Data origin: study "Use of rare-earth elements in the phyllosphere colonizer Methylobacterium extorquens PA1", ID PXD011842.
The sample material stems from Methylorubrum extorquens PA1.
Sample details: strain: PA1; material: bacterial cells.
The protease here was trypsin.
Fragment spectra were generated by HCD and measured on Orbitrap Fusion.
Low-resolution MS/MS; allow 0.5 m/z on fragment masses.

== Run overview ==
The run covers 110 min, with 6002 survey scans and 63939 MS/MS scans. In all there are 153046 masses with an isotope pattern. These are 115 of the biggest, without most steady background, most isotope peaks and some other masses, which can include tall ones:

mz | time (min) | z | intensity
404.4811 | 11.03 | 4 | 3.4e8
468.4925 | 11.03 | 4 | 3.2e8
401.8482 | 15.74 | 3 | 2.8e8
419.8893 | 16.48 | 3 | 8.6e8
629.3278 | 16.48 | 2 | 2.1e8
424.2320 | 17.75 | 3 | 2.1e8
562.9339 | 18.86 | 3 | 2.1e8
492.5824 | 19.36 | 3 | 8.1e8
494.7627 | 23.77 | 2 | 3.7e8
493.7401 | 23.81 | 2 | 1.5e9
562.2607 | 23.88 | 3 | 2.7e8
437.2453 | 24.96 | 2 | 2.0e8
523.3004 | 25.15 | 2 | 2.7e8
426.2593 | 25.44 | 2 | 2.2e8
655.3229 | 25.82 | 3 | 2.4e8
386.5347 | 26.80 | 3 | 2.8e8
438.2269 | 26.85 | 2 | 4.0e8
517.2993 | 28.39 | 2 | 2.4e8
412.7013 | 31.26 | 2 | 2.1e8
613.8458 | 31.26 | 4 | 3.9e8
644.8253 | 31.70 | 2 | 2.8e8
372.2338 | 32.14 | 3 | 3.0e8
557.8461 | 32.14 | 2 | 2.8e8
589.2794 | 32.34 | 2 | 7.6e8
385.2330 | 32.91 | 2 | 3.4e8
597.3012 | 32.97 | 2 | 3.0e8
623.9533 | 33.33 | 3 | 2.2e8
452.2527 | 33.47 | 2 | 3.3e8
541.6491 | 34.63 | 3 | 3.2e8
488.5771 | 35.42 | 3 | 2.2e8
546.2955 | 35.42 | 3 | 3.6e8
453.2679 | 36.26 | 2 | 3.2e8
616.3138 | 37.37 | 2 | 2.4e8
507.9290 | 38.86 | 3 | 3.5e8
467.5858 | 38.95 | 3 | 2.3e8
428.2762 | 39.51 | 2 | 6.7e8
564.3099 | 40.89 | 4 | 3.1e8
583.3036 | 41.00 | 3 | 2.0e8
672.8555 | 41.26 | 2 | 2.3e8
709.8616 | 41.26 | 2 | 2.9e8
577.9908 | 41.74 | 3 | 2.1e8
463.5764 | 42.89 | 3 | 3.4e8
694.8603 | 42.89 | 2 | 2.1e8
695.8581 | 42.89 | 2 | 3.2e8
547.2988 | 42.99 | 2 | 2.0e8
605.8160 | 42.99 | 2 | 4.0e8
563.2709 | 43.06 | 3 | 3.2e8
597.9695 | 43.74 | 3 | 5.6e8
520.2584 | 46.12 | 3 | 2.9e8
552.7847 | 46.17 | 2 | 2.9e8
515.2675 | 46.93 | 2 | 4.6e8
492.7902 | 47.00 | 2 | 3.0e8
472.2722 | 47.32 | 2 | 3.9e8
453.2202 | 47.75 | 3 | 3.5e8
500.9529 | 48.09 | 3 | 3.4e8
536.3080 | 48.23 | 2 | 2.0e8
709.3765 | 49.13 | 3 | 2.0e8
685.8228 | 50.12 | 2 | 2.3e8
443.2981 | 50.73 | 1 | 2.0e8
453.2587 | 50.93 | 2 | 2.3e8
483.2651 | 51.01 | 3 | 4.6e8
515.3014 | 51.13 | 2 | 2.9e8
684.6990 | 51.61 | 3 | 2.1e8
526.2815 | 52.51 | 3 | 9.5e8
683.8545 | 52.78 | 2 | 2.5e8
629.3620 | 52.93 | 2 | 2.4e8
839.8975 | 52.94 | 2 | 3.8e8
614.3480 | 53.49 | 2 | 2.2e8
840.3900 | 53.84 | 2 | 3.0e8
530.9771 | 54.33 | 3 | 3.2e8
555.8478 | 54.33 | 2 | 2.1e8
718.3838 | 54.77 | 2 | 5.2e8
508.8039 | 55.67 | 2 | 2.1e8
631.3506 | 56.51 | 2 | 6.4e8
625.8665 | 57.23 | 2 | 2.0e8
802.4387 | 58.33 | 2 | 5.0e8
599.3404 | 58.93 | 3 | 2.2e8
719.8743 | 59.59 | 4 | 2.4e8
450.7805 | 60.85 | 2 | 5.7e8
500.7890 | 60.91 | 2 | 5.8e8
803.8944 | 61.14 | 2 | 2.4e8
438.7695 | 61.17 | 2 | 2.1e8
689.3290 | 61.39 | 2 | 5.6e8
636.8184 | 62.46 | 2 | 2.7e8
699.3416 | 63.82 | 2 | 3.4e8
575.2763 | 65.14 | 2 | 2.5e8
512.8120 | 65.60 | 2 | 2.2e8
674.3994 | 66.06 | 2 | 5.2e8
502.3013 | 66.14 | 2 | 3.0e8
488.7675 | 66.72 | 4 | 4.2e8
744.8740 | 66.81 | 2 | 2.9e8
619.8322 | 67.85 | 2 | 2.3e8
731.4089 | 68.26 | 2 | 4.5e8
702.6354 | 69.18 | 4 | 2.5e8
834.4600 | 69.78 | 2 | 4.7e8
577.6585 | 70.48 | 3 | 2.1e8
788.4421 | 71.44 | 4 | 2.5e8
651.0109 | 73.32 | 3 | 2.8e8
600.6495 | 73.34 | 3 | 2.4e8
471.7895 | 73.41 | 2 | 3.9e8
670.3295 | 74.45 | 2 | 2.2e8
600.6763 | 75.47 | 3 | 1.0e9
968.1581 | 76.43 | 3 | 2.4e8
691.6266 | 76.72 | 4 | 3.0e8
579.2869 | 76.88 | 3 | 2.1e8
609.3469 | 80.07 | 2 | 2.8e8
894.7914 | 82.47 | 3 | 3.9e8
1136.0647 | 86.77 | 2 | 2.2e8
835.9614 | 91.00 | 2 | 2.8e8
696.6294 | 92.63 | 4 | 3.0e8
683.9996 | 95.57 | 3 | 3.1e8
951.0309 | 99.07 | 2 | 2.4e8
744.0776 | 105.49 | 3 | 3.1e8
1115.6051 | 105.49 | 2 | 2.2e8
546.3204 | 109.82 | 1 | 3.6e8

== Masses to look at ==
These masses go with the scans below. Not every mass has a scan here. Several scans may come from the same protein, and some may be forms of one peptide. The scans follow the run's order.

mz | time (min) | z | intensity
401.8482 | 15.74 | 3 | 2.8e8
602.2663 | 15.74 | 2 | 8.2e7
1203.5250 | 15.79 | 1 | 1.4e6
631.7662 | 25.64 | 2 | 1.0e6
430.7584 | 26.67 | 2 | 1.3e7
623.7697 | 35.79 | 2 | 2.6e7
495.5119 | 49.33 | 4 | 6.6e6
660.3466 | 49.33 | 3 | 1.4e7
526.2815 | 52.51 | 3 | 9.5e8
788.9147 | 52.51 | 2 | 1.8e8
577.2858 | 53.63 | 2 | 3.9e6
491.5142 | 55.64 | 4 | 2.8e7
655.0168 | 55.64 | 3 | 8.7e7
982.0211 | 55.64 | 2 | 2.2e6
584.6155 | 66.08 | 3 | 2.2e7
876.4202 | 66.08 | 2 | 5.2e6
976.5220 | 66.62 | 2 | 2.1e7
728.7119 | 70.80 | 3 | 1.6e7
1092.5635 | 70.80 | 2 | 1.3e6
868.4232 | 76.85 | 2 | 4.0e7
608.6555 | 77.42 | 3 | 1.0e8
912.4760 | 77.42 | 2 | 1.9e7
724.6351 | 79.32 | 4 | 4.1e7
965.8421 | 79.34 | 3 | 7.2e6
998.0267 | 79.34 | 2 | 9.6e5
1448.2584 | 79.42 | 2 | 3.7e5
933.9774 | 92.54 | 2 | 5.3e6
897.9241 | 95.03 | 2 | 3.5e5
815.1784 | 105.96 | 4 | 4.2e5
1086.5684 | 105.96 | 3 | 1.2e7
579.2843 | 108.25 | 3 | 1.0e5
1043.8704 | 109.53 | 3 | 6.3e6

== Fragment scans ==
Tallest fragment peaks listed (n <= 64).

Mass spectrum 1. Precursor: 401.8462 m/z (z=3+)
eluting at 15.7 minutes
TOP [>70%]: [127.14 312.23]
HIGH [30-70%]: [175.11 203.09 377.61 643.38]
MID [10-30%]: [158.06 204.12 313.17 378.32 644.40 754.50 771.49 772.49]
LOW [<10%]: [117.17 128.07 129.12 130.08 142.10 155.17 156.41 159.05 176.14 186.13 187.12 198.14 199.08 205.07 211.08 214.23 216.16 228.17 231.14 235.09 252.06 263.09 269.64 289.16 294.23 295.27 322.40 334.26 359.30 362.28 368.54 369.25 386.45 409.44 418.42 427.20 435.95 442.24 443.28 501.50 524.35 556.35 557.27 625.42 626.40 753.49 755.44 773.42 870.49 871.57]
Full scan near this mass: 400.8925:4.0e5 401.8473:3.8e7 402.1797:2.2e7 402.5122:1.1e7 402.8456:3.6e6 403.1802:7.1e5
Likeliest peptide: AMMVQSEDHR
Confidence in the match: almost certain
Peak assignments: y1-NH3 158.06, y1 175.11, b2 203.09, y2-H2O 294.23, y2 312.23, y5++ 322.40, b3 334.26, y9+++ 378.32, y6++ 386.45, y3 427.20, y7++ 435.95, y8++ 501.50, y4 556.35, y4 M+1 557.27, y5 643.38, y5 M+1 644.40, y6 771.49, y6 M+1 772.49, y7 870.49, y7 M+1 871.57

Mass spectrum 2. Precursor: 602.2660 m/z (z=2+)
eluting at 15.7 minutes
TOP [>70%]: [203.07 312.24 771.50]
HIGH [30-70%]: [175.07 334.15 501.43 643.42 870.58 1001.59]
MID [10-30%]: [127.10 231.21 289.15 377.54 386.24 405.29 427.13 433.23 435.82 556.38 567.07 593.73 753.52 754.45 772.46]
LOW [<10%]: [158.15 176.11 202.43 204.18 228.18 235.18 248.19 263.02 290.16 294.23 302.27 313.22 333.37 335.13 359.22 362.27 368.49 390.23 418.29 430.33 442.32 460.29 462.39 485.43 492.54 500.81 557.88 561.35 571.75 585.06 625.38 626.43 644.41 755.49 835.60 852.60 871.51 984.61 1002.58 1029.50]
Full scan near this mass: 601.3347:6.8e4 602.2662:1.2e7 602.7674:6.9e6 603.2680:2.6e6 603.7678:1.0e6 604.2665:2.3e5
Same neutral mass as scan 1, at another charge and at about the same time. Shared peaks include that scan's y3, y4, y5, y6, y6++, y7, y7++ and y8++.
Likeliest peptide: AMMVQSEDHR
Confidence in the match: almost certain
Peak assignments: y1-NH3 158.15, y1 or a2 175.07, b2 203.07, y2-H2O 294.23, y2 312.24, b3 334.15, y6++ 386.24, a4 405.29, y3 427.13, b4 433.23, y7++ 435.82, y8++ 501.43, y4 556.38, b5 561.35, y9++ 567.07, y5-H2O 625.38, y5 643.42, y5 M+1 644.41, y6-H2O 753.52, y6-NH3 754.45, y6-NH3 M+1 755.49, y6 771.50, y6 M+1 772.46, y7-H2O 852.60, y7 870.58, y7 M+1 871.51, y8-NH3 984.61, y8 1001.59, y8 M+1 1002.58, b9 1029.50

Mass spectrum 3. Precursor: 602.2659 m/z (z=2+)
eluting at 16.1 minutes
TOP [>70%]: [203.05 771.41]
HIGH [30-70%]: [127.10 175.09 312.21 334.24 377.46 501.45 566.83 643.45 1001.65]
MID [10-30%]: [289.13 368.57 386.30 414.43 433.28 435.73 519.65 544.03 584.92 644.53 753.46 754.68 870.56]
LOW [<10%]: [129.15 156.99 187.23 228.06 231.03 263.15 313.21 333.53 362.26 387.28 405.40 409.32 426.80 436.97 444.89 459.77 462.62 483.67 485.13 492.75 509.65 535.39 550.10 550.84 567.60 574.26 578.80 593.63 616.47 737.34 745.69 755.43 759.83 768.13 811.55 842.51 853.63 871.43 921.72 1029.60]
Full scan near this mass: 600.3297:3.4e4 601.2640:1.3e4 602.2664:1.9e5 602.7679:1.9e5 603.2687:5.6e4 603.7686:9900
The same precursor as scan 2 and at about the same time. Recurring here: scan 2's y5, y6, y6++, y7, y7++, y8, y8++ and y9++.
Likeliest peptide: AMMVQSEDHR
Confidence in the match: almost certain
Peak assignments: y1 or a2 175.09, b2 203.05, y2 312.21, b3 334.24, y6++ 386.30, a4 405.40, y3-H2O 409.32, b4 433.28, y7++ 435.73, y8++ 501.45, y9++ 566.83, prec-H2O++ 593.63, y5 643.45, y5 M+1 644.53, y6-H2O 753.46, y6 771.41, y7 870.56, y7 M+1 871.43, y8 1001.65, b9 1029.60

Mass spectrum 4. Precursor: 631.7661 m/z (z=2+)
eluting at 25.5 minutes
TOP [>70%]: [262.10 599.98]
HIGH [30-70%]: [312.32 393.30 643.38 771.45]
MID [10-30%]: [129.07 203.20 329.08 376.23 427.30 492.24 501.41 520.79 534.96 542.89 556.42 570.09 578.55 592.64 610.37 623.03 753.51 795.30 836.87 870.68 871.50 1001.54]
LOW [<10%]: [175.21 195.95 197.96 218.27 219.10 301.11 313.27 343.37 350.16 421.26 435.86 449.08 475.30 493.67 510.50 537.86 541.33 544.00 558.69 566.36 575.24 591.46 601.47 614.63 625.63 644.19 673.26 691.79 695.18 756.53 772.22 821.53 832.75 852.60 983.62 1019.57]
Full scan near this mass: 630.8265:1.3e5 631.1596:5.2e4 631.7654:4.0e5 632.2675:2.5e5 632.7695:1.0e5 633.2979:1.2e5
Against scan 2, this peptide measures about 59.00 Da heavier. Shared peaks include scan 2's y3, y4, y5, y6, y7, y7++, y8 and y8++. Shifted by that mass: that scan's b2 to 262.10, b3 to 393.30, b4 to 492.24.
Likeliest peptide: (+43.01)-AM(+15.99)MVQSEDHR
Confidence in the match: highly likely
Peak assignments: y1 175.21, b2 262.10, y2 312.32, b3 393.30, y3 427.30, y7++ 435.86, b4 492.24, y8++ 501.41, y4 556.42, prec-H2O++ 623.03, y5 643.38, y5 M+1 644.19, y6-H2O 753.51, y6 771.45, y7-H2O 852.60, y7 870.68, y7 M+1 871.50, y8-H2O 983.62, y8 1001.54

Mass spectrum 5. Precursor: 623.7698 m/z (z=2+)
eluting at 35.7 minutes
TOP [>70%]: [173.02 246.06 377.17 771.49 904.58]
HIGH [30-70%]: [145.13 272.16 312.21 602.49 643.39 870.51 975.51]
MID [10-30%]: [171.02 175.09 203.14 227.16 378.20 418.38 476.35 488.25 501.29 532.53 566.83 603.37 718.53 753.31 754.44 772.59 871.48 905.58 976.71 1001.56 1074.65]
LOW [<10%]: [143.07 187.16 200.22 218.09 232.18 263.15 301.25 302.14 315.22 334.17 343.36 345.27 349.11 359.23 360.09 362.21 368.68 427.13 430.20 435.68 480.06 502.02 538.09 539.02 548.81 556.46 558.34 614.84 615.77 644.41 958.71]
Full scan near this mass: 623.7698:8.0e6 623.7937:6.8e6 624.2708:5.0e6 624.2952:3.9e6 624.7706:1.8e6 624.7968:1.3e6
Against scan 4, this peptide measures about 15.99 Da lighter. Shared peaks include that scan's y2, y3, y4, y5, y6, y7, y8 and y8++. Moved by the same mass: that scan's b2 to 246.06, b3 to 377.17, b4 to 476.35.
Likeliest peptide: (+43.01)-AMMVQSEDHR
Confidence in the match: highly likely
Peak assignments: y1 175.09, a2 218.09, b2 246.06, y2 312.21, a3 349.11, b3-H2O 359.23, b3 377.17, b3 M+1 378.20, y3 427.13, b4 476.35, y8++ 501.29, y4 556.46, y9++ 566.83, prec-H2O++ 614.84, y5 643.39, y5 M+1 644.41, y6-NH3 754.44, y6 771.49, y6 M+1 772.59, y7 870.51, y7 M+1 871.48, y8 1001.56

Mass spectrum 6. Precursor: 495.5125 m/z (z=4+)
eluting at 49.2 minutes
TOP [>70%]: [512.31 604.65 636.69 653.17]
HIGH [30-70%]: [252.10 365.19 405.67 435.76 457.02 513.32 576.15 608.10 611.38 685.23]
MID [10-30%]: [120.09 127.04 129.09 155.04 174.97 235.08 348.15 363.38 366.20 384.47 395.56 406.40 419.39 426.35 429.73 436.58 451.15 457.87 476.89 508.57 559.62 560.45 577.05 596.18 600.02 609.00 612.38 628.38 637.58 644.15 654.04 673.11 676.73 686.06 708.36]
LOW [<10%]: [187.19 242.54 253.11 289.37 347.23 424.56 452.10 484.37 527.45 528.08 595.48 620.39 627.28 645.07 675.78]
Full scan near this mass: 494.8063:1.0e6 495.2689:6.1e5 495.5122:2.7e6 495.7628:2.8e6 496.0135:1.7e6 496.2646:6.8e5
Likeliest peptide: NHLFVPGPTNIPDRVM(+15.99)R
Confidence in the match: almost certain
Peak assignments: imm F 120.09, y1 174.97, b2-NH3 235.08, b2 252.10, b3-H2O 347.23, b3-NH3 348.15, b3 365.19, b3 M+1 366.20, y10+++ 405.67, y12+++ 457.02, b4 512.31, b4 M+1 513.32, y10++ 608.10, b5 611.38, b5 M+1 612.38, y11++ 636.69, y12-H2O++ 675.78, y12++ 685.23, b6 708.36

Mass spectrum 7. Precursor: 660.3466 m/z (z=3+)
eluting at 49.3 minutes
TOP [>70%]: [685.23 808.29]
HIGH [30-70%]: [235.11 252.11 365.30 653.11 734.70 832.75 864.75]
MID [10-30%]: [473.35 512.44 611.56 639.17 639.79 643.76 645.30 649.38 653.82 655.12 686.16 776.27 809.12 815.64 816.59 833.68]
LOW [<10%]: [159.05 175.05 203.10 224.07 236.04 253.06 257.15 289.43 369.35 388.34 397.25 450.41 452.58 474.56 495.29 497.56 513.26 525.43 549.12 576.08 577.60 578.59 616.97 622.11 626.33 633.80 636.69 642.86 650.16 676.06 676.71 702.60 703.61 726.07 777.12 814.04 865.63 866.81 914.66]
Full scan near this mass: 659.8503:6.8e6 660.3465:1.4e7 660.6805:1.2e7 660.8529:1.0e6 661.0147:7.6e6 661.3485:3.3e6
The same neutral mass as scan 6, at another charge and at about the same time. Shared peaks include scan 6's b2, b3, b4, b5, y1, y11++ and y12++.
Likeliest peptide: NHLFVPGPTNIPDRVM(+15.99)R
Confidence in the match: highly likely
Peak assignments: y1 175.05, b2-NH3 235.11, b2 252.11, y4++ 289.43, b3 365.30, b9-H2O++ 473.35, b4-NH3 495.29, b4 512.44, b4 M+1 513.26, y4 577.60, b5 611.56, y11++ 636.69, y12++ 685.23, y13++ 734.70, y14++ 808.29, y15++ 864.75

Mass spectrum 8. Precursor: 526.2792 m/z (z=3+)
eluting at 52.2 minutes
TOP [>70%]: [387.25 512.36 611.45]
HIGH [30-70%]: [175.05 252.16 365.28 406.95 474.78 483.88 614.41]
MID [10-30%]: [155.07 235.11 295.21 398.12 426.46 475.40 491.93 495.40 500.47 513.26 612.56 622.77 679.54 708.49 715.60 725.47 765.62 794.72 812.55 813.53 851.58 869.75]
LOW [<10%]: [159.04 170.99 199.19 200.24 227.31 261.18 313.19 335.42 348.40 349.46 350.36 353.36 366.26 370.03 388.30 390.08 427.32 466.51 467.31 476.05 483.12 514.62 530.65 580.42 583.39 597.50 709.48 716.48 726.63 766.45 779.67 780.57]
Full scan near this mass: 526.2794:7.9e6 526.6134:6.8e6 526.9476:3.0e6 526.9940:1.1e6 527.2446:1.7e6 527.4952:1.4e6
Compared with scan 7, this peptide measures about 402.20 Da lighter. Recurring here: scan 7's b2, b3, b4, b5 and y1. Moved by the same mass, divided by the ion's charge: scan 7's y12++ to 483.88 (y9++ here).
Likeliest peptide: NHLFVPGPTNIPDR
Confidence in the match: almost certain
Peak assignments: y1 175.05, b2-NH3 235.11, b2 252.16, b3 365.28, b3 M+1 366.26, y3 387.25, y3 M+1 388.30, y7++ 406.95, y9++ 483.88, b4-NH3 495.40, y4 500.47, b4 512.36, b4 M+1 513.26, a5 583.39, b5 611.45, b5 M+1 612.56, y5 614.41, b6 708.49, y6 715.60, y6 M+1 716.48, b7 765.62, b7 M+1 766.45, y7 812.55, y7 M+1 813.53, y8 869.75

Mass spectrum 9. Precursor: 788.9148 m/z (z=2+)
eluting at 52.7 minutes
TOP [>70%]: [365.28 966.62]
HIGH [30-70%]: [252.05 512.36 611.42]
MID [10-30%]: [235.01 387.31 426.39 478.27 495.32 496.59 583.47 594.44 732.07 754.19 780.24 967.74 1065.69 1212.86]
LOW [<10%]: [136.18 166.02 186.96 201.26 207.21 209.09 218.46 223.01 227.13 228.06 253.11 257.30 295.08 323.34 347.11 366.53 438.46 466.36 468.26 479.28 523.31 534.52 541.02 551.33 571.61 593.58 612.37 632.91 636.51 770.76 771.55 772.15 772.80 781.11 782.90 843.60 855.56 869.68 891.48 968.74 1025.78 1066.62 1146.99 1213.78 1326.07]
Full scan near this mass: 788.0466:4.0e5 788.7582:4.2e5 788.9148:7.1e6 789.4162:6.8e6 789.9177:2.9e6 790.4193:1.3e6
The same neutral mass as scan 8, at another charge and at about the same time. Recurring here: that scan's b2, b3, b4, b5, y3 and y8.
Likeliest peptide: NHLFVPGPTNIPDR
Confidence in the match: almost certain
Peak assignments: b2 252.05, b3 365.28, y3 387.31, y8-H2O++ 426.39, b4-NH3 495.32, b4 512.36, a5 583.47, b5-NH3 594.44, b5 611.42, b5 M+1 612.37, y13++ 732.07, prec-H2O++ 780.24, y8 869.68, y9 966.62, y9 M+1 967.74, y10 1065.69, y10 M+1 1066.62, y11 1212.86, y11 M+1 1213.78

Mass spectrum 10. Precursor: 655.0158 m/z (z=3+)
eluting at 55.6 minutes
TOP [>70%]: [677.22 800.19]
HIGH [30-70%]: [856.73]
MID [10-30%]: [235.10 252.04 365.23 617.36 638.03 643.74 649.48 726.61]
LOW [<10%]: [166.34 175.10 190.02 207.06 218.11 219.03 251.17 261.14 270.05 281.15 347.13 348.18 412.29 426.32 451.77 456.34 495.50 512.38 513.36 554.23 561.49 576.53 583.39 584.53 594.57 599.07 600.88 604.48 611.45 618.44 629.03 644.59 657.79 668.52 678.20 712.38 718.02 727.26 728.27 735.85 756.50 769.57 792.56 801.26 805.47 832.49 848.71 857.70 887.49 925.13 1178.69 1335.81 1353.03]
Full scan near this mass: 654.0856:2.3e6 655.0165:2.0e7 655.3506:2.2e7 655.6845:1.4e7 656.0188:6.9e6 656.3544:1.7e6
Relative to scan 7, the neutral mass is about 15.99 Da lighter. Recurring here: that scan's b2, b3, b4, b5 and y1. Shifted by that mass, divided by the ion's charge: scan 7's y4 to 561.49, y4++ to 281.15, y12++ to 677.22, y13++ to 726.61, y14++ to 800.19.
Likeliest peptide: NHLFVPGPTNIPDRVMR
Confidence in the match: almost certain
Peak assignments: y1 175.10, b2-NH3 235.10, b2 252.04, y4++ 281.15, b3-H2O 347.13, b3-NH3 348.18, b3 365.23, b4 512.38, b4 M+1 513.36, y4 561.49, b5 611.45, y16+++ 617.36, prec-H2O+++ 649.48, y12++ 677.22, y13++ 726.61, y6-NH3 756.50, y14++ 800.19, y15++ 856.73

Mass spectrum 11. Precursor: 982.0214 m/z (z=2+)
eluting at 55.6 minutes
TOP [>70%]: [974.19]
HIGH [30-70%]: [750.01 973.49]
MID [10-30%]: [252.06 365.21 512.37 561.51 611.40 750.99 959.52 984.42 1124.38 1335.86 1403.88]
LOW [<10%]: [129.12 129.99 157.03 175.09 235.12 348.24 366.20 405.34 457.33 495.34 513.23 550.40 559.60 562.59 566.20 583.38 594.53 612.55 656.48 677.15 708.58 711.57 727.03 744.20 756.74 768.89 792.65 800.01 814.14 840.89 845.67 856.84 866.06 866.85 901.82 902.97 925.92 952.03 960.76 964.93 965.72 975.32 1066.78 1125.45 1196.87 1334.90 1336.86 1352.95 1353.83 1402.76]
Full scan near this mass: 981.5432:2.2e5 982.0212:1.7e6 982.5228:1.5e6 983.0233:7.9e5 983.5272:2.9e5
Same neutral mass as scan 10, in a different charge state and at about the same time. Recurring here: scan 10's b2, b3, b4, b5, y1, y4, y12++ and y14++.
Likeliest peptide: NHLFVPGPTNIPDRVMR
Confidence in the match: almost certain
Peak assignments: y1 175.09, b2-NH3 235.12, b2 252.06, b3-NH3 348.24, b3 365.21, b3 M+1 366.20, y3 405.34, b4-NH3 495.34, b4 512.37, b4 M+1 513.23, y4 561.51, y4 M+1 562.59, a5 583.38, b5-NH3 594.53, b5 611.40, b5 M+1 612.55, y12++ 677.15, b6 708.58, y14++ 800.01, prec-H2O++ 973.49, y12-H2O 1334.90, y12-NH3 1335.86, y12-NH3 M+1 1336.86, y12 1352.95, y12 M+1 1353.83, b13 1402.76

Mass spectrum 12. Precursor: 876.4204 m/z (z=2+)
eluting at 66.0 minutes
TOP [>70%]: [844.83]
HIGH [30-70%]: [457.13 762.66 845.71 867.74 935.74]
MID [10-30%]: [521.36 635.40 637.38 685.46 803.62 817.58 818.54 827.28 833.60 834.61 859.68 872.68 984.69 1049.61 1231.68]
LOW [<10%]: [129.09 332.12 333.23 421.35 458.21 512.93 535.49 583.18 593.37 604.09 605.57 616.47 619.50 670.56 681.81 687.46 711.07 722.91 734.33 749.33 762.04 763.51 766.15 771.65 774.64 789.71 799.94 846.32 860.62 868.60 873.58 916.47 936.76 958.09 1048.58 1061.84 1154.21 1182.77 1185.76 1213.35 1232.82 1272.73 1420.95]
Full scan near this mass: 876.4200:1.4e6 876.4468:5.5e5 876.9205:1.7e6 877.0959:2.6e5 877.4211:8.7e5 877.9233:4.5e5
Likeliest peptide: FGQFSHLWIDM(+15.99)AQR
Confidence in the match: almost certain
Peak assignments: b3 333.23, y4 521.36, y9++ 593.37, b10++ 616.47, b6-NH3 687.46, y6 749.33, y12++ 774.64, b13++ 789.71, b7 817.58, prec-H2O++ 867.74, y7 935.74, y7 M+1 936.76, y8 1048.58, y9 1185.76, b10 1231.68, b10 M+1 1232.82, y10 1272.73

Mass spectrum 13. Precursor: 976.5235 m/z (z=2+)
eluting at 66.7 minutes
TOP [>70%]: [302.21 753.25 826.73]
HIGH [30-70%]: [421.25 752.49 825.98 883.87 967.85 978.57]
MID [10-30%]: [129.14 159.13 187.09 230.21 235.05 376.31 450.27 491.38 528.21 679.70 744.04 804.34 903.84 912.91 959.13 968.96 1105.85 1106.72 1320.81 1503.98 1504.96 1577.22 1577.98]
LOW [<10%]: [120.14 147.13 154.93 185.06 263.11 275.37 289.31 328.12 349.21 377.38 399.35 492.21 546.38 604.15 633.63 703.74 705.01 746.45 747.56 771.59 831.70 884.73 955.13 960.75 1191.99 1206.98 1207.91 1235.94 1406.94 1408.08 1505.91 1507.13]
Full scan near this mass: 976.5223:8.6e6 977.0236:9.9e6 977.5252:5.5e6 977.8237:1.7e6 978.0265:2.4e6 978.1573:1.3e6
Likeliest peptide: SVDFPSLTKPLFEDTKK
Confidence in the match: almost certain
Peak assignments: imm F 120.14, y1-H2O 129.14, y1 147.13, a2 159.13, b2 187.09, y2 275.37, b3 302.21, y3 376.31, y3 M+1 377.38, a4 421.25, y4 491.38, b5-H2O 528.21, b5 546.38, y10++ 604.15, b7 746.45, y13++ 752.49, y14++ 825.98, y15++ 883.87, b16++ 903.84, prec-H2O++ 967.85, y9 1105.85, y9 M+1 1106.72, y10 1206.98, y12 1406.94, y12 M+1 1408.08, y13 1503.98, y13 M+1 1504.96

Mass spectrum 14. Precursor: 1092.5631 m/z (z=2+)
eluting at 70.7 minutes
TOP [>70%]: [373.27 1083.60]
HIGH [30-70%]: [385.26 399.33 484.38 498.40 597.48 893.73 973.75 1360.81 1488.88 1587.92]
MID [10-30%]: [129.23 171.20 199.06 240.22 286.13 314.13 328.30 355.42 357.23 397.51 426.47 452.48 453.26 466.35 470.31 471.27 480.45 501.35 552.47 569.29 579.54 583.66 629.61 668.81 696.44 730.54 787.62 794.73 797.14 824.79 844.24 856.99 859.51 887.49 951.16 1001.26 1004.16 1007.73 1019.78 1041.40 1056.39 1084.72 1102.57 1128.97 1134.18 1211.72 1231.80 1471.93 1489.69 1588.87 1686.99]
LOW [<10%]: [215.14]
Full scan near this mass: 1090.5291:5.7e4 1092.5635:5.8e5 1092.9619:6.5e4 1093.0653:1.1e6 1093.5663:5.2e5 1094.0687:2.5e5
Likeliest peptide: LGLDVVVQEEEWGTGAKPEK
Confidence in the match: almost certain
Peak assignments: y1-H2O 129.23, b2 171.20, y3-H2O 355.42, y3 373.27, b4 399.33, a5 470.31, b5-H2O 480.45, y4-NH3 484.38, b5 498.40, y4 501.35, b6-H2O 579.54, b6 597.48, y6 629.61, b7 696.44, y7 730.54, y8 787.62, y14++ 794.73, b8 824.79, y15++ 844.24, y16++ 893.73, y17++ 951.16, y9 973.75, y18++ 1007.73, b19++ 1019.78, prec-H2O++ 1083.60, y10 1102.57, b11 1211.72, y11 1231.80, y12 1360.81, y13 1488.88, y13 M+1 1489.69, y14 1587.92, y14 M+1 1588.87, y15 1686.99

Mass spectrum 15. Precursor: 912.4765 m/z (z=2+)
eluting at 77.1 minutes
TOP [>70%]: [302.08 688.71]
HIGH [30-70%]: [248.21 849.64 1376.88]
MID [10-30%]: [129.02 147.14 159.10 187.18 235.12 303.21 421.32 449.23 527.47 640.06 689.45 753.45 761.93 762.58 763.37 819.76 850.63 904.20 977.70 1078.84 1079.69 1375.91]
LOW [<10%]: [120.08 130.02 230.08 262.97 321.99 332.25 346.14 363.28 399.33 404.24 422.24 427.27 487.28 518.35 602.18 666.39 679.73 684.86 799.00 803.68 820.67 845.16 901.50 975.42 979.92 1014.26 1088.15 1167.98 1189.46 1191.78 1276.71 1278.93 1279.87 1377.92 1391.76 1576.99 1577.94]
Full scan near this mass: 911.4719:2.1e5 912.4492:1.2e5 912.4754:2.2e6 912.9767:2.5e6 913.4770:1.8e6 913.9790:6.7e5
Against scan 13, the neutral mass is about 128.09 Da lighter. The peaks in common include that scan's b2, b3 and y1. Moved by the same mass: that scan's y3 to 248.21 (y2 here), y4 to 363.28 (y3 here), y9 to 977.70 (y8 here), y10 to 1078.84 (y9 here), y12 to 1278.93 (y11 here).
Likeliest peptide: SVDFPSLTKPLFEDTK
Confidence in the match: almost certain
Peak assignments: imm F 120.08, y1-H2O 129.02, y1 147.14, a2 159.10, b2 187.18, y2-H2O 230.08, y2 248.21, b3 302.08, y3-NH3 346.14, y3 363.28, a4 421.32, b4 449.23, a5 518.35, y11++ 640.06, y12++ 688.71, y13++ 761.93, y14++ 819.76, y7 849.64, y7 M+1 850.63, b9 975.42, y8 977.70, y9 1078.84, y10 1191.78, y11 1278.93, y11 M+1 1279.87, y12 1375.91, b14 1576.99, b14 M+1 1577.94

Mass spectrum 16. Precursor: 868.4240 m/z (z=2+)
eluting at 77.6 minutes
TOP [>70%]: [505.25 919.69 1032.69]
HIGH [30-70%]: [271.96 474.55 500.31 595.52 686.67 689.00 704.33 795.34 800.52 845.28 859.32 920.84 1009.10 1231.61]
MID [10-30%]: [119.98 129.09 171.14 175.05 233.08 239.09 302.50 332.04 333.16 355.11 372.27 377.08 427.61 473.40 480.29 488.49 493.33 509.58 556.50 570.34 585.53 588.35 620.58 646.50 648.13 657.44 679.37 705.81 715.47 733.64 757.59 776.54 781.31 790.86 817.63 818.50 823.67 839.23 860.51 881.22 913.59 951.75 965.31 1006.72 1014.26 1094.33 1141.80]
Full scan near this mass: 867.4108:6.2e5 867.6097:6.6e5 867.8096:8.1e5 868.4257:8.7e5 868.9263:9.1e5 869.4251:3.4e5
Compared with scan 12, the neutral mass is about 15.99 Da lighter. The peaks in common include scan 12's b10. Shifted by that mass, divided by the ion's charge: scan 12's y4 to 505.25, y7 to 919.69, y8 to 1032.69, y9++ to 585.53.
Likeliest peptide: FGQFSHLWIDMAQR
Confidence in the match: almost certain
Peak assignments: y1 175.05, b4 480.29, y4 505.25, y9++ 585.53, b6 704.33, y6-H2O 715.47, y13++ 795.34, prec-H2O++ 859.32, y7 919.69, y7 M+1 920.84, y8 1032.69, b10 1231.61

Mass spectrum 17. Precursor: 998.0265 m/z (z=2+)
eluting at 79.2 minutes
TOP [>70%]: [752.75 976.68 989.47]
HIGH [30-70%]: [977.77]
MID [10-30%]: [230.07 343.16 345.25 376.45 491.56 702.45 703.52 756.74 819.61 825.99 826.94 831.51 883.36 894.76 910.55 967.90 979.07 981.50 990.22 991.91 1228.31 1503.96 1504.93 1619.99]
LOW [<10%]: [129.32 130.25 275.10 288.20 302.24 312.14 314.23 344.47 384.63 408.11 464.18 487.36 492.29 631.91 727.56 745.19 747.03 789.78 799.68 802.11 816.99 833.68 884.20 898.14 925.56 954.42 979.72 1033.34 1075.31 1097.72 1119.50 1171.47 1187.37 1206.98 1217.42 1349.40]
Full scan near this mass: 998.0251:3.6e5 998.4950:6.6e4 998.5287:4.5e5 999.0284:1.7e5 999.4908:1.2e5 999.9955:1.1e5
Compared with scan 13, this peptide measures about 43.01 Da heavier. Recurring here: scan 13's y3, y4, y10, y13 and y13++. Moved by the same mass: scan 13's b3 to 345.25.
Likeliest peptide: (+43.01)-SVDFPSLTKPLFEDTKK
Confidence in the match: more likely than not
Peak assignments: y1-H2O 129.32, b3 345.25, y3 376.45, y4 491.56, b4 492.29, y13++ 752.75, prec-H2O++ 989.47, b10-H2O 1097.72, y10 1206.98, y13 1503.96, b13 1504.93, b14 1619.99

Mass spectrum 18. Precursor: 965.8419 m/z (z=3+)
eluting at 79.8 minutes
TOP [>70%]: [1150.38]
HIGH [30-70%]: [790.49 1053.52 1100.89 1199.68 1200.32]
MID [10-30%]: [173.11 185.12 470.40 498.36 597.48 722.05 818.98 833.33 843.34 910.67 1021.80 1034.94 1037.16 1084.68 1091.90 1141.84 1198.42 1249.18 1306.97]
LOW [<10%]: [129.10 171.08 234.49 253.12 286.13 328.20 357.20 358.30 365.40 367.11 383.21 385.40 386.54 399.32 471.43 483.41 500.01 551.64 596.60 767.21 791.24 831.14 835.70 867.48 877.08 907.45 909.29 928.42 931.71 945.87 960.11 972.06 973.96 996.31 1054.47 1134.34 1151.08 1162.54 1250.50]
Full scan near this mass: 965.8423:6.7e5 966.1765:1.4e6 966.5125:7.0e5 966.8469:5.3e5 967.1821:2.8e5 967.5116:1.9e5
Against scan 14, this peptide measures about 711.39 Da heavier. Recurring here: that scan's b2, b4, b5 and b6. Moved by the same mass, divided by the ion's charge: scan 14's y3 to 1084.68 (y9 here), y14++ to 1150.38 (y20++ here), y15++ to 1199.68 (y21++ here), y16++ to 1249.18 (y22++ here), y17++ to 1306.97 (y23++ here).
Likeliest peptide: LGLDVVVQEEEWGTGAKPEKIEEALR
Confidence in the match: highly likely
Peak assignments: b2 171.08, b4 399.32, y4-H2O or a5 470.40, b5 498.36, b6 597.48, y20+++ 767.21, y22+++ or b16-H2O++ 833.33, y15++ 843.34, y16++ 907.45, y24+++ 909.29, y25+++ 928.42, prec-H2O+++ 960.11, y17++ 972.06, y9 1084.68, y19++ 1100.89, y20++ 1150.38, y21++ 1199.68, y22++ 1249.18, y23++ 1306.97

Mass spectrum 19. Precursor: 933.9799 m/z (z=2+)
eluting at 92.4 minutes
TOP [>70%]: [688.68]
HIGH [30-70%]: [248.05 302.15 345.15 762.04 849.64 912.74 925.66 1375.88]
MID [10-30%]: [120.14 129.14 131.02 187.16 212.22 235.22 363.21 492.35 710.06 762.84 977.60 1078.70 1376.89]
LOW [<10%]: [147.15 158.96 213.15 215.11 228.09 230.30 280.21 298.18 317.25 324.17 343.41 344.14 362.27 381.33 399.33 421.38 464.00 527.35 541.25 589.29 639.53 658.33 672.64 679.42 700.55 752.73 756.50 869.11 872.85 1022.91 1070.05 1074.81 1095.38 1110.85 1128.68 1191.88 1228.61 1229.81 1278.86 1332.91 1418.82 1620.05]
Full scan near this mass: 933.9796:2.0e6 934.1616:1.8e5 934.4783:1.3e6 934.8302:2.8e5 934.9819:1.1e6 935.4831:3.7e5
Compared with scan 15, this peptide measures about 43.01 Da heavier. The peaks in common include that scan's y3, y7, y8, y9, y10, y11, y12 and y13++. Moved by the same mass: scan 15's b2 to 230.30, b3 to 345.15.
Likeliest peptide: (+43.01)-SVDFPSLTKPLFEDTK
Confidence in the match: highly likely
Peak assignments: imm F 120.14, y1-H2O 129.14, b1 131.02, y1 147.15, b2-H2O 212.22, b2 230.30, y2 248.05, a3 317.25, b3 345.15, y3 363.21, y4 or b4 492.35, b5 589.29, y5 639.53, b6-H2O 658.33, y12++ or b12++ 688.68, y13++ 762.04, y7 849.64, y15++ 869.11, y8 977.60, y9 1078.70, y10 1191.88, b11 1228.61, y11 1278.86, y12 1375.88, y12 M+1 1376.89

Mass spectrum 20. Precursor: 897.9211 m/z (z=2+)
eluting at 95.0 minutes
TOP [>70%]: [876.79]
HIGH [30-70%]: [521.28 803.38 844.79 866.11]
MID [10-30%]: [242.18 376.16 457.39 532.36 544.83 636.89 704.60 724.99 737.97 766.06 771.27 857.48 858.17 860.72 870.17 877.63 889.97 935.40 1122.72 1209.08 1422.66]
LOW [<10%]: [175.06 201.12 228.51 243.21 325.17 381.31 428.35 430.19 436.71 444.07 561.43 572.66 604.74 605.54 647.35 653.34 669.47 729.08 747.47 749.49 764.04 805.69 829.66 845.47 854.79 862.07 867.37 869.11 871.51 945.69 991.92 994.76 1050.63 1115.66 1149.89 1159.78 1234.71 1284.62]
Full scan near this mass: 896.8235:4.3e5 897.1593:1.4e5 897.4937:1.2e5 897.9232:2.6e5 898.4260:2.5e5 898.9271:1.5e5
Against scan 12, this peptide measures about 43.00 Da heavier. Recurring here: scan 12's y4, y6 and y7. Shifted by that mass: scan 12's b3 to 376.16.
Likeliest peptide: (+43.01)-FGQFSHLWIDM(+15.99)AQR
Confidence in the match: highly likely
Peak assignments: y1 175.06, b3 376.16, y4 521.28, y10++ 636.89, b6 747.47, y6 749.49, y13++ 803.38, y7 935.40, b9 1159.78

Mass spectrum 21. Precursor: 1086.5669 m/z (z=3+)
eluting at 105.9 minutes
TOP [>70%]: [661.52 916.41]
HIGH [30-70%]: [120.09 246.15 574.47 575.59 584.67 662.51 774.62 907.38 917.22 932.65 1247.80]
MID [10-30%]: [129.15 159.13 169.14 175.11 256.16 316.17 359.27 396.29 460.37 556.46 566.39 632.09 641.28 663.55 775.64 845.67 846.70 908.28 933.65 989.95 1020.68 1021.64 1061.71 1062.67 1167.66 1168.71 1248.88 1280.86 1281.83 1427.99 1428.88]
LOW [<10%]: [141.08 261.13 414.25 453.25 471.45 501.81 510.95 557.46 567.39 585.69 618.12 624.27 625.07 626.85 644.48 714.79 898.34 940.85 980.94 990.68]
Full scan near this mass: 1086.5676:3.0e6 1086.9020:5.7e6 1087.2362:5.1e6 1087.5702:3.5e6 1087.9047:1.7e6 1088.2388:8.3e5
Likeliest peptide: KVFGSTEGTIFLFPASGTGIWESALSNTLAR
Confidence in the match: almost certain
Peak assignments: imm F 120.09, imm W 159.13, y1 175.11, y2 246.15, y3 359.27, y4 460.37, b10++ 510.95, y5-H2O 556.46, y5 574.47, b11++ 584.67, y11++ 624.27, b12++ 641.28, y6-NH3 644.48, y6 661.52, y6 M+1 662.51, b13++ 714.79, y7 774.62, y7 M+1 775.64, y8 845.67, y8 M+1 846.70, y18++ 916.41, y9 932.65, y9 M+1 933.65, b19-H2O++ 940.85, y19++ 989.95, b10 1020.68, y10 1061.71, y10 M+1 1062.67, b11 1167.66, y11 1247.80, y11 M+1 1248.88, b12 1280.86, b12 M+1 1281.83, b13 1427.99, b13 M+1 1428.88

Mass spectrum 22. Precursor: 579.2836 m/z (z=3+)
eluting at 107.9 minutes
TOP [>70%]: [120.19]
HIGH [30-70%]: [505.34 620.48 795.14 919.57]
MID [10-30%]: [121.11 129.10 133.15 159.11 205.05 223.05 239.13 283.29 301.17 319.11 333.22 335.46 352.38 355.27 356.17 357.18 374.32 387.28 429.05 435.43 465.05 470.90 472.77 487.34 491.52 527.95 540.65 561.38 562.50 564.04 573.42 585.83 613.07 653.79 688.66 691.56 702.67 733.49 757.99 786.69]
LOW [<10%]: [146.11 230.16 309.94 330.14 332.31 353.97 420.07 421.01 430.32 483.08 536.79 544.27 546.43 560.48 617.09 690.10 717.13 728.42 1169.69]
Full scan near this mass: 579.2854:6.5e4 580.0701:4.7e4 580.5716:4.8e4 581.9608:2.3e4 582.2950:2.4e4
Same neutral mass as scan 16, in a different charge state, but 30 min later. Recurring here: scan 16's y4, y7 and y13++.
Likeliest peptide: FGQFSHLWIDMAQR
Confidence in the match: almost certain
Peak assignments: imm F 120.19, imm W 159.11, b3 333.22, y3 374.32, y4-H2O 487.34, y4 505.34, prec-H2O+++ 573.42, y5 620.48, y11++ 702.67, y6 733.49, y13++ 795.14, y7 919.57, y9 1169.69

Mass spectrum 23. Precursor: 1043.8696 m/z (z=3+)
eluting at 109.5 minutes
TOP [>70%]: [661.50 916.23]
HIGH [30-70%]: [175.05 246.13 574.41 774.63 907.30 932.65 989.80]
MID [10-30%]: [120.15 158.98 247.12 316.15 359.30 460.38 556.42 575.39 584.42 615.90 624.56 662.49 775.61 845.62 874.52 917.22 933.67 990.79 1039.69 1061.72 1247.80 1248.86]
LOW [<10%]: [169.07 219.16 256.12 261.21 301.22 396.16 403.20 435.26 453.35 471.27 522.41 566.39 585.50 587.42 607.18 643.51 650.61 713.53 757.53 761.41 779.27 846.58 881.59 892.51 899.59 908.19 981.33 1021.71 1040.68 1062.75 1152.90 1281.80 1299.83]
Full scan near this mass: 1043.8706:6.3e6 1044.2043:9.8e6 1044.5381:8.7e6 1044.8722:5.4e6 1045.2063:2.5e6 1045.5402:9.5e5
Relative to scan 21, the neutral mass is about 128.09 Da lighter. Shared peaks include that scan's y7, y8, y9, y10, y11, y11++, y18++ and y19++. Moved by the same mass: scan 21's b10 to 892.51 (b9 here), b11 to 1039.69 (b10 here), b12 to 1152.90 (b11 here), b13 to 1299.83 (b12 here).
Likeliest peptide: VFGSTEGTIFLFPASGTGIWESALSNTLAR
Confidence in the match: almost certain
Peak assignments: imm F 120.15, y1 175.05, y2 246.13, y3 359.30, y4 460.38, y5-H2O 556.42, y5 574.41, y5 M+1 575.39, y11++ 624.56, y6-H2O 643.51, y6 661.50, y6 M+1 662.49, y7-NH3 757.53, b8-H2O 761.41, y7 774.63, y7 M+1 775.61, y8 845.62, y8 M+1 846.58, b9-H2O 874.52, b9 892.51, y18-H2O++ 907.30, y18++ 916.23, y9 932.65, y9 M+1 933.67, y19++ 989.80, b10-H2O 1021.71, b10 1039.69, b10 M+1 1040.68, y10 1061.72, y10 M+1 1062.75, b11 1152.90, y11 1247.80, y11 M+1 1248.86, b12-H2O 1281.80, b12 1299.83

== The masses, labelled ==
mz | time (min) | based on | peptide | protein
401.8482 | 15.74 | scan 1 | AMMVQSEDHR | Serine--glyoxylate aminotransferase (A0AAX3WMZ9)
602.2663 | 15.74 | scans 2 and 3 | AMMVQSEDHR | Serine--glyoxylate aminotransferase (A0AAX3WMZ9)
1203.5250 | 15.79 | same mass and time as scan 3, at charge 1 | AMMVQSEDHR | Serine--glyoxylate aminotransferase (A0AAX3WMZ9)
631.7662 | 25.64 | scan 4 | (+43.01)-AM(+15.99)MVQSEDHR | Serine--glyoxylate aminotransferase (A0AAX3WMZ9)
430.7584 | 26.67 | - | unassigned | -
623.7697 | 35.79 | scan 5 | (+43.01)-AMMVQSEDHR | Serine--glyoxylate aminotransferase (A0AAX3WMZ9)
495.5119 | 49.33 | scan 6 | NHLFVPGPTNIPDRVM(+15.99)R | Serine--glyoxylate aminotransferase (A0AAX3WMZ9)
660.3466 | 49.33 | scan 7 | NHLFVPGPTNIPDRVM(+15.99)R | Serine--glyoxylate aminotransferase (A0AAX3WMZ9)
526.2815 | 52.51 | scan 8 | NHLFVPGPTNIPDR | Serine--glyoxylate aminotransferase (A0AAX3WMZ9)
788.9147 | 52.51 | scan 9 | NHLFVPGPTNIPDR | Serine--glyoxylate aminotransferase (A0AAX3WMZ9)
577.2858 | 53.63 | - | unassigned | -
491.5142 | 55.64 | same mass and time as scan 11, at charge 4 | NHLFVPGPTNIPDRVMR | Serine--glyoxylate aminotransferase (A0AAX3WMZ9)
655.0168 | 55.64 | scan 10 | NHLFVPGPTNIPDRVMR | Serine--glyoxylate aminotransferase (A0AAX3WMZ9)
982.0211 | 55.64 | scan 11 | NHLFVPGPTNIPDRVMR | Serine--glyoxylate aminotransferase (A0AAX3WMZ9)
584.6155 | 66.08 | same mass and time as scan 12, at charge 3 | FGQFSHLWIDM(+15.99)AQR | Serine--glyoxylate aminotransferase (A0AAX3WMZ9)
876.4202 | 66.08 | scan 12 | FGQFSHLWIDM(+15.99)AQR | Serine--glyoxylate aminotransferase (A0AAX3WMZ9)
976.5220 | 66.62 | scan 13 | SVDFPSLTKPLFEDTKK | Serine--glyoxylate aminotransferase (A0AAX3WMZ9)
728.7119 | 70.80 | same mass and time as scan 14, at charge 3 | LGLDVVVQEEEWGTGAKPEK | Serine--glyoxylate aminotransferase (A0AAX3WMZ9)
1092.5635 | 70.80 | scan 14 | LGLDVVVQEEEWGTGAKPEK | Serine--glyoxylate aminotransferase (A0AAX3WMZ9)
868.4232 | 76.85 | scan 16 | FGQFSHLWIDMAQR | Serine--glyoxylate aminotransferase (A0AAX3WMZ9)
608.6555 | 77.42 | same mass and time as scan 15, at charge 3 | SVDFPSLTKPLFEDTK | Serine--glyoxylate aminotransferase (A0AAX3WMZ9)
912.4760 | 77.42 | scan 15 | SVDFPSLTKPLFEDTK | Serine--glyoxylate aminotransferase (A0AAX3WMZ9)
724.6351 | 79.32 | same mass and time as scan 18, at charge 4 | LGLDVVVQEEEWGTGAKPEKIEEALR | Serine--glyoxylate aminotransferase (A0AAX3WMZ9)
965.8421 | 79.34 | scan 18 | LGLDVVVQEEEWGTGAKPEKIEEALR | Serine--glyoxylate aminotransferase (A0AAX3WMZ9)
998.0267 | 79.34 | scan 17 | (+43.01)-SVDFPSLTKPLFEDTKK (uncertain) | Serine--glyoxylate aminotransferase (A0AAX3WMZ9), if the peptide is right
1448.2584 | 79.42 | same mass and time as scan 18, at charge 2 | LGLDVVVQEEEWGTGAKPEKIEEALR | Serine--glyoxylate aminotransferase (A0AAX3WMZ9)
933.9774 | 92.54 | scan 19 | (+43.01)-SVDFPSLTKPLFEDTK | Serine--glyoxylate aminotransferase (A0AAX3WMZ9)
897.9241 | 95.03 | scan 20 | (+43.01)-FGQFSHLWIDM(+15.99)AQR | Serine--glyoxylate aminotransferase (A0AAX3WMZ9)
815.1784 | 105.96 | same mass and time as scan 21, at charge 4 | KVFGSTEGTIFLFPASGTGIWESALSNTLAR | Serine--glyoxylate aminotransferase (A0AAX3WMZ9)
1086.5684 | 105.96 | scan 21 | KVFGSTEGTIFLFPASGTGIWESALSNTLAR | Serine--glyoxylate aminotransferase (A0AAX3WMZ9)
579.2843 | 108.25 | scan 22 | FGQFSHLWIDMAQR | Serine--glyoxylate aminotransferase (A0AAX3WMZ9)
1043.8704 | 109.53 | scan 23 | VFGSTEGTIFLFPASGTGIWESALSNTLAR | Serine--glyoxylate aminotransferase (A0AAX3WMZ9)

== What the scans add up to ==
- Scans 1, 2, 3, 4, 5, 6, 7, 8, 9, 10, 11, 12, 13, 14, 15, 16, 18, 19, 20, 21, 22 and 23: 10 peptides of Serine--glyoxylate aminotransferase (KEC54_10185, A0AAX3WMZ9, Methylorubrum extorquens). These scans cover residues 10-83 and 92-131 of its 402 residues. Scan 17 may belong here too.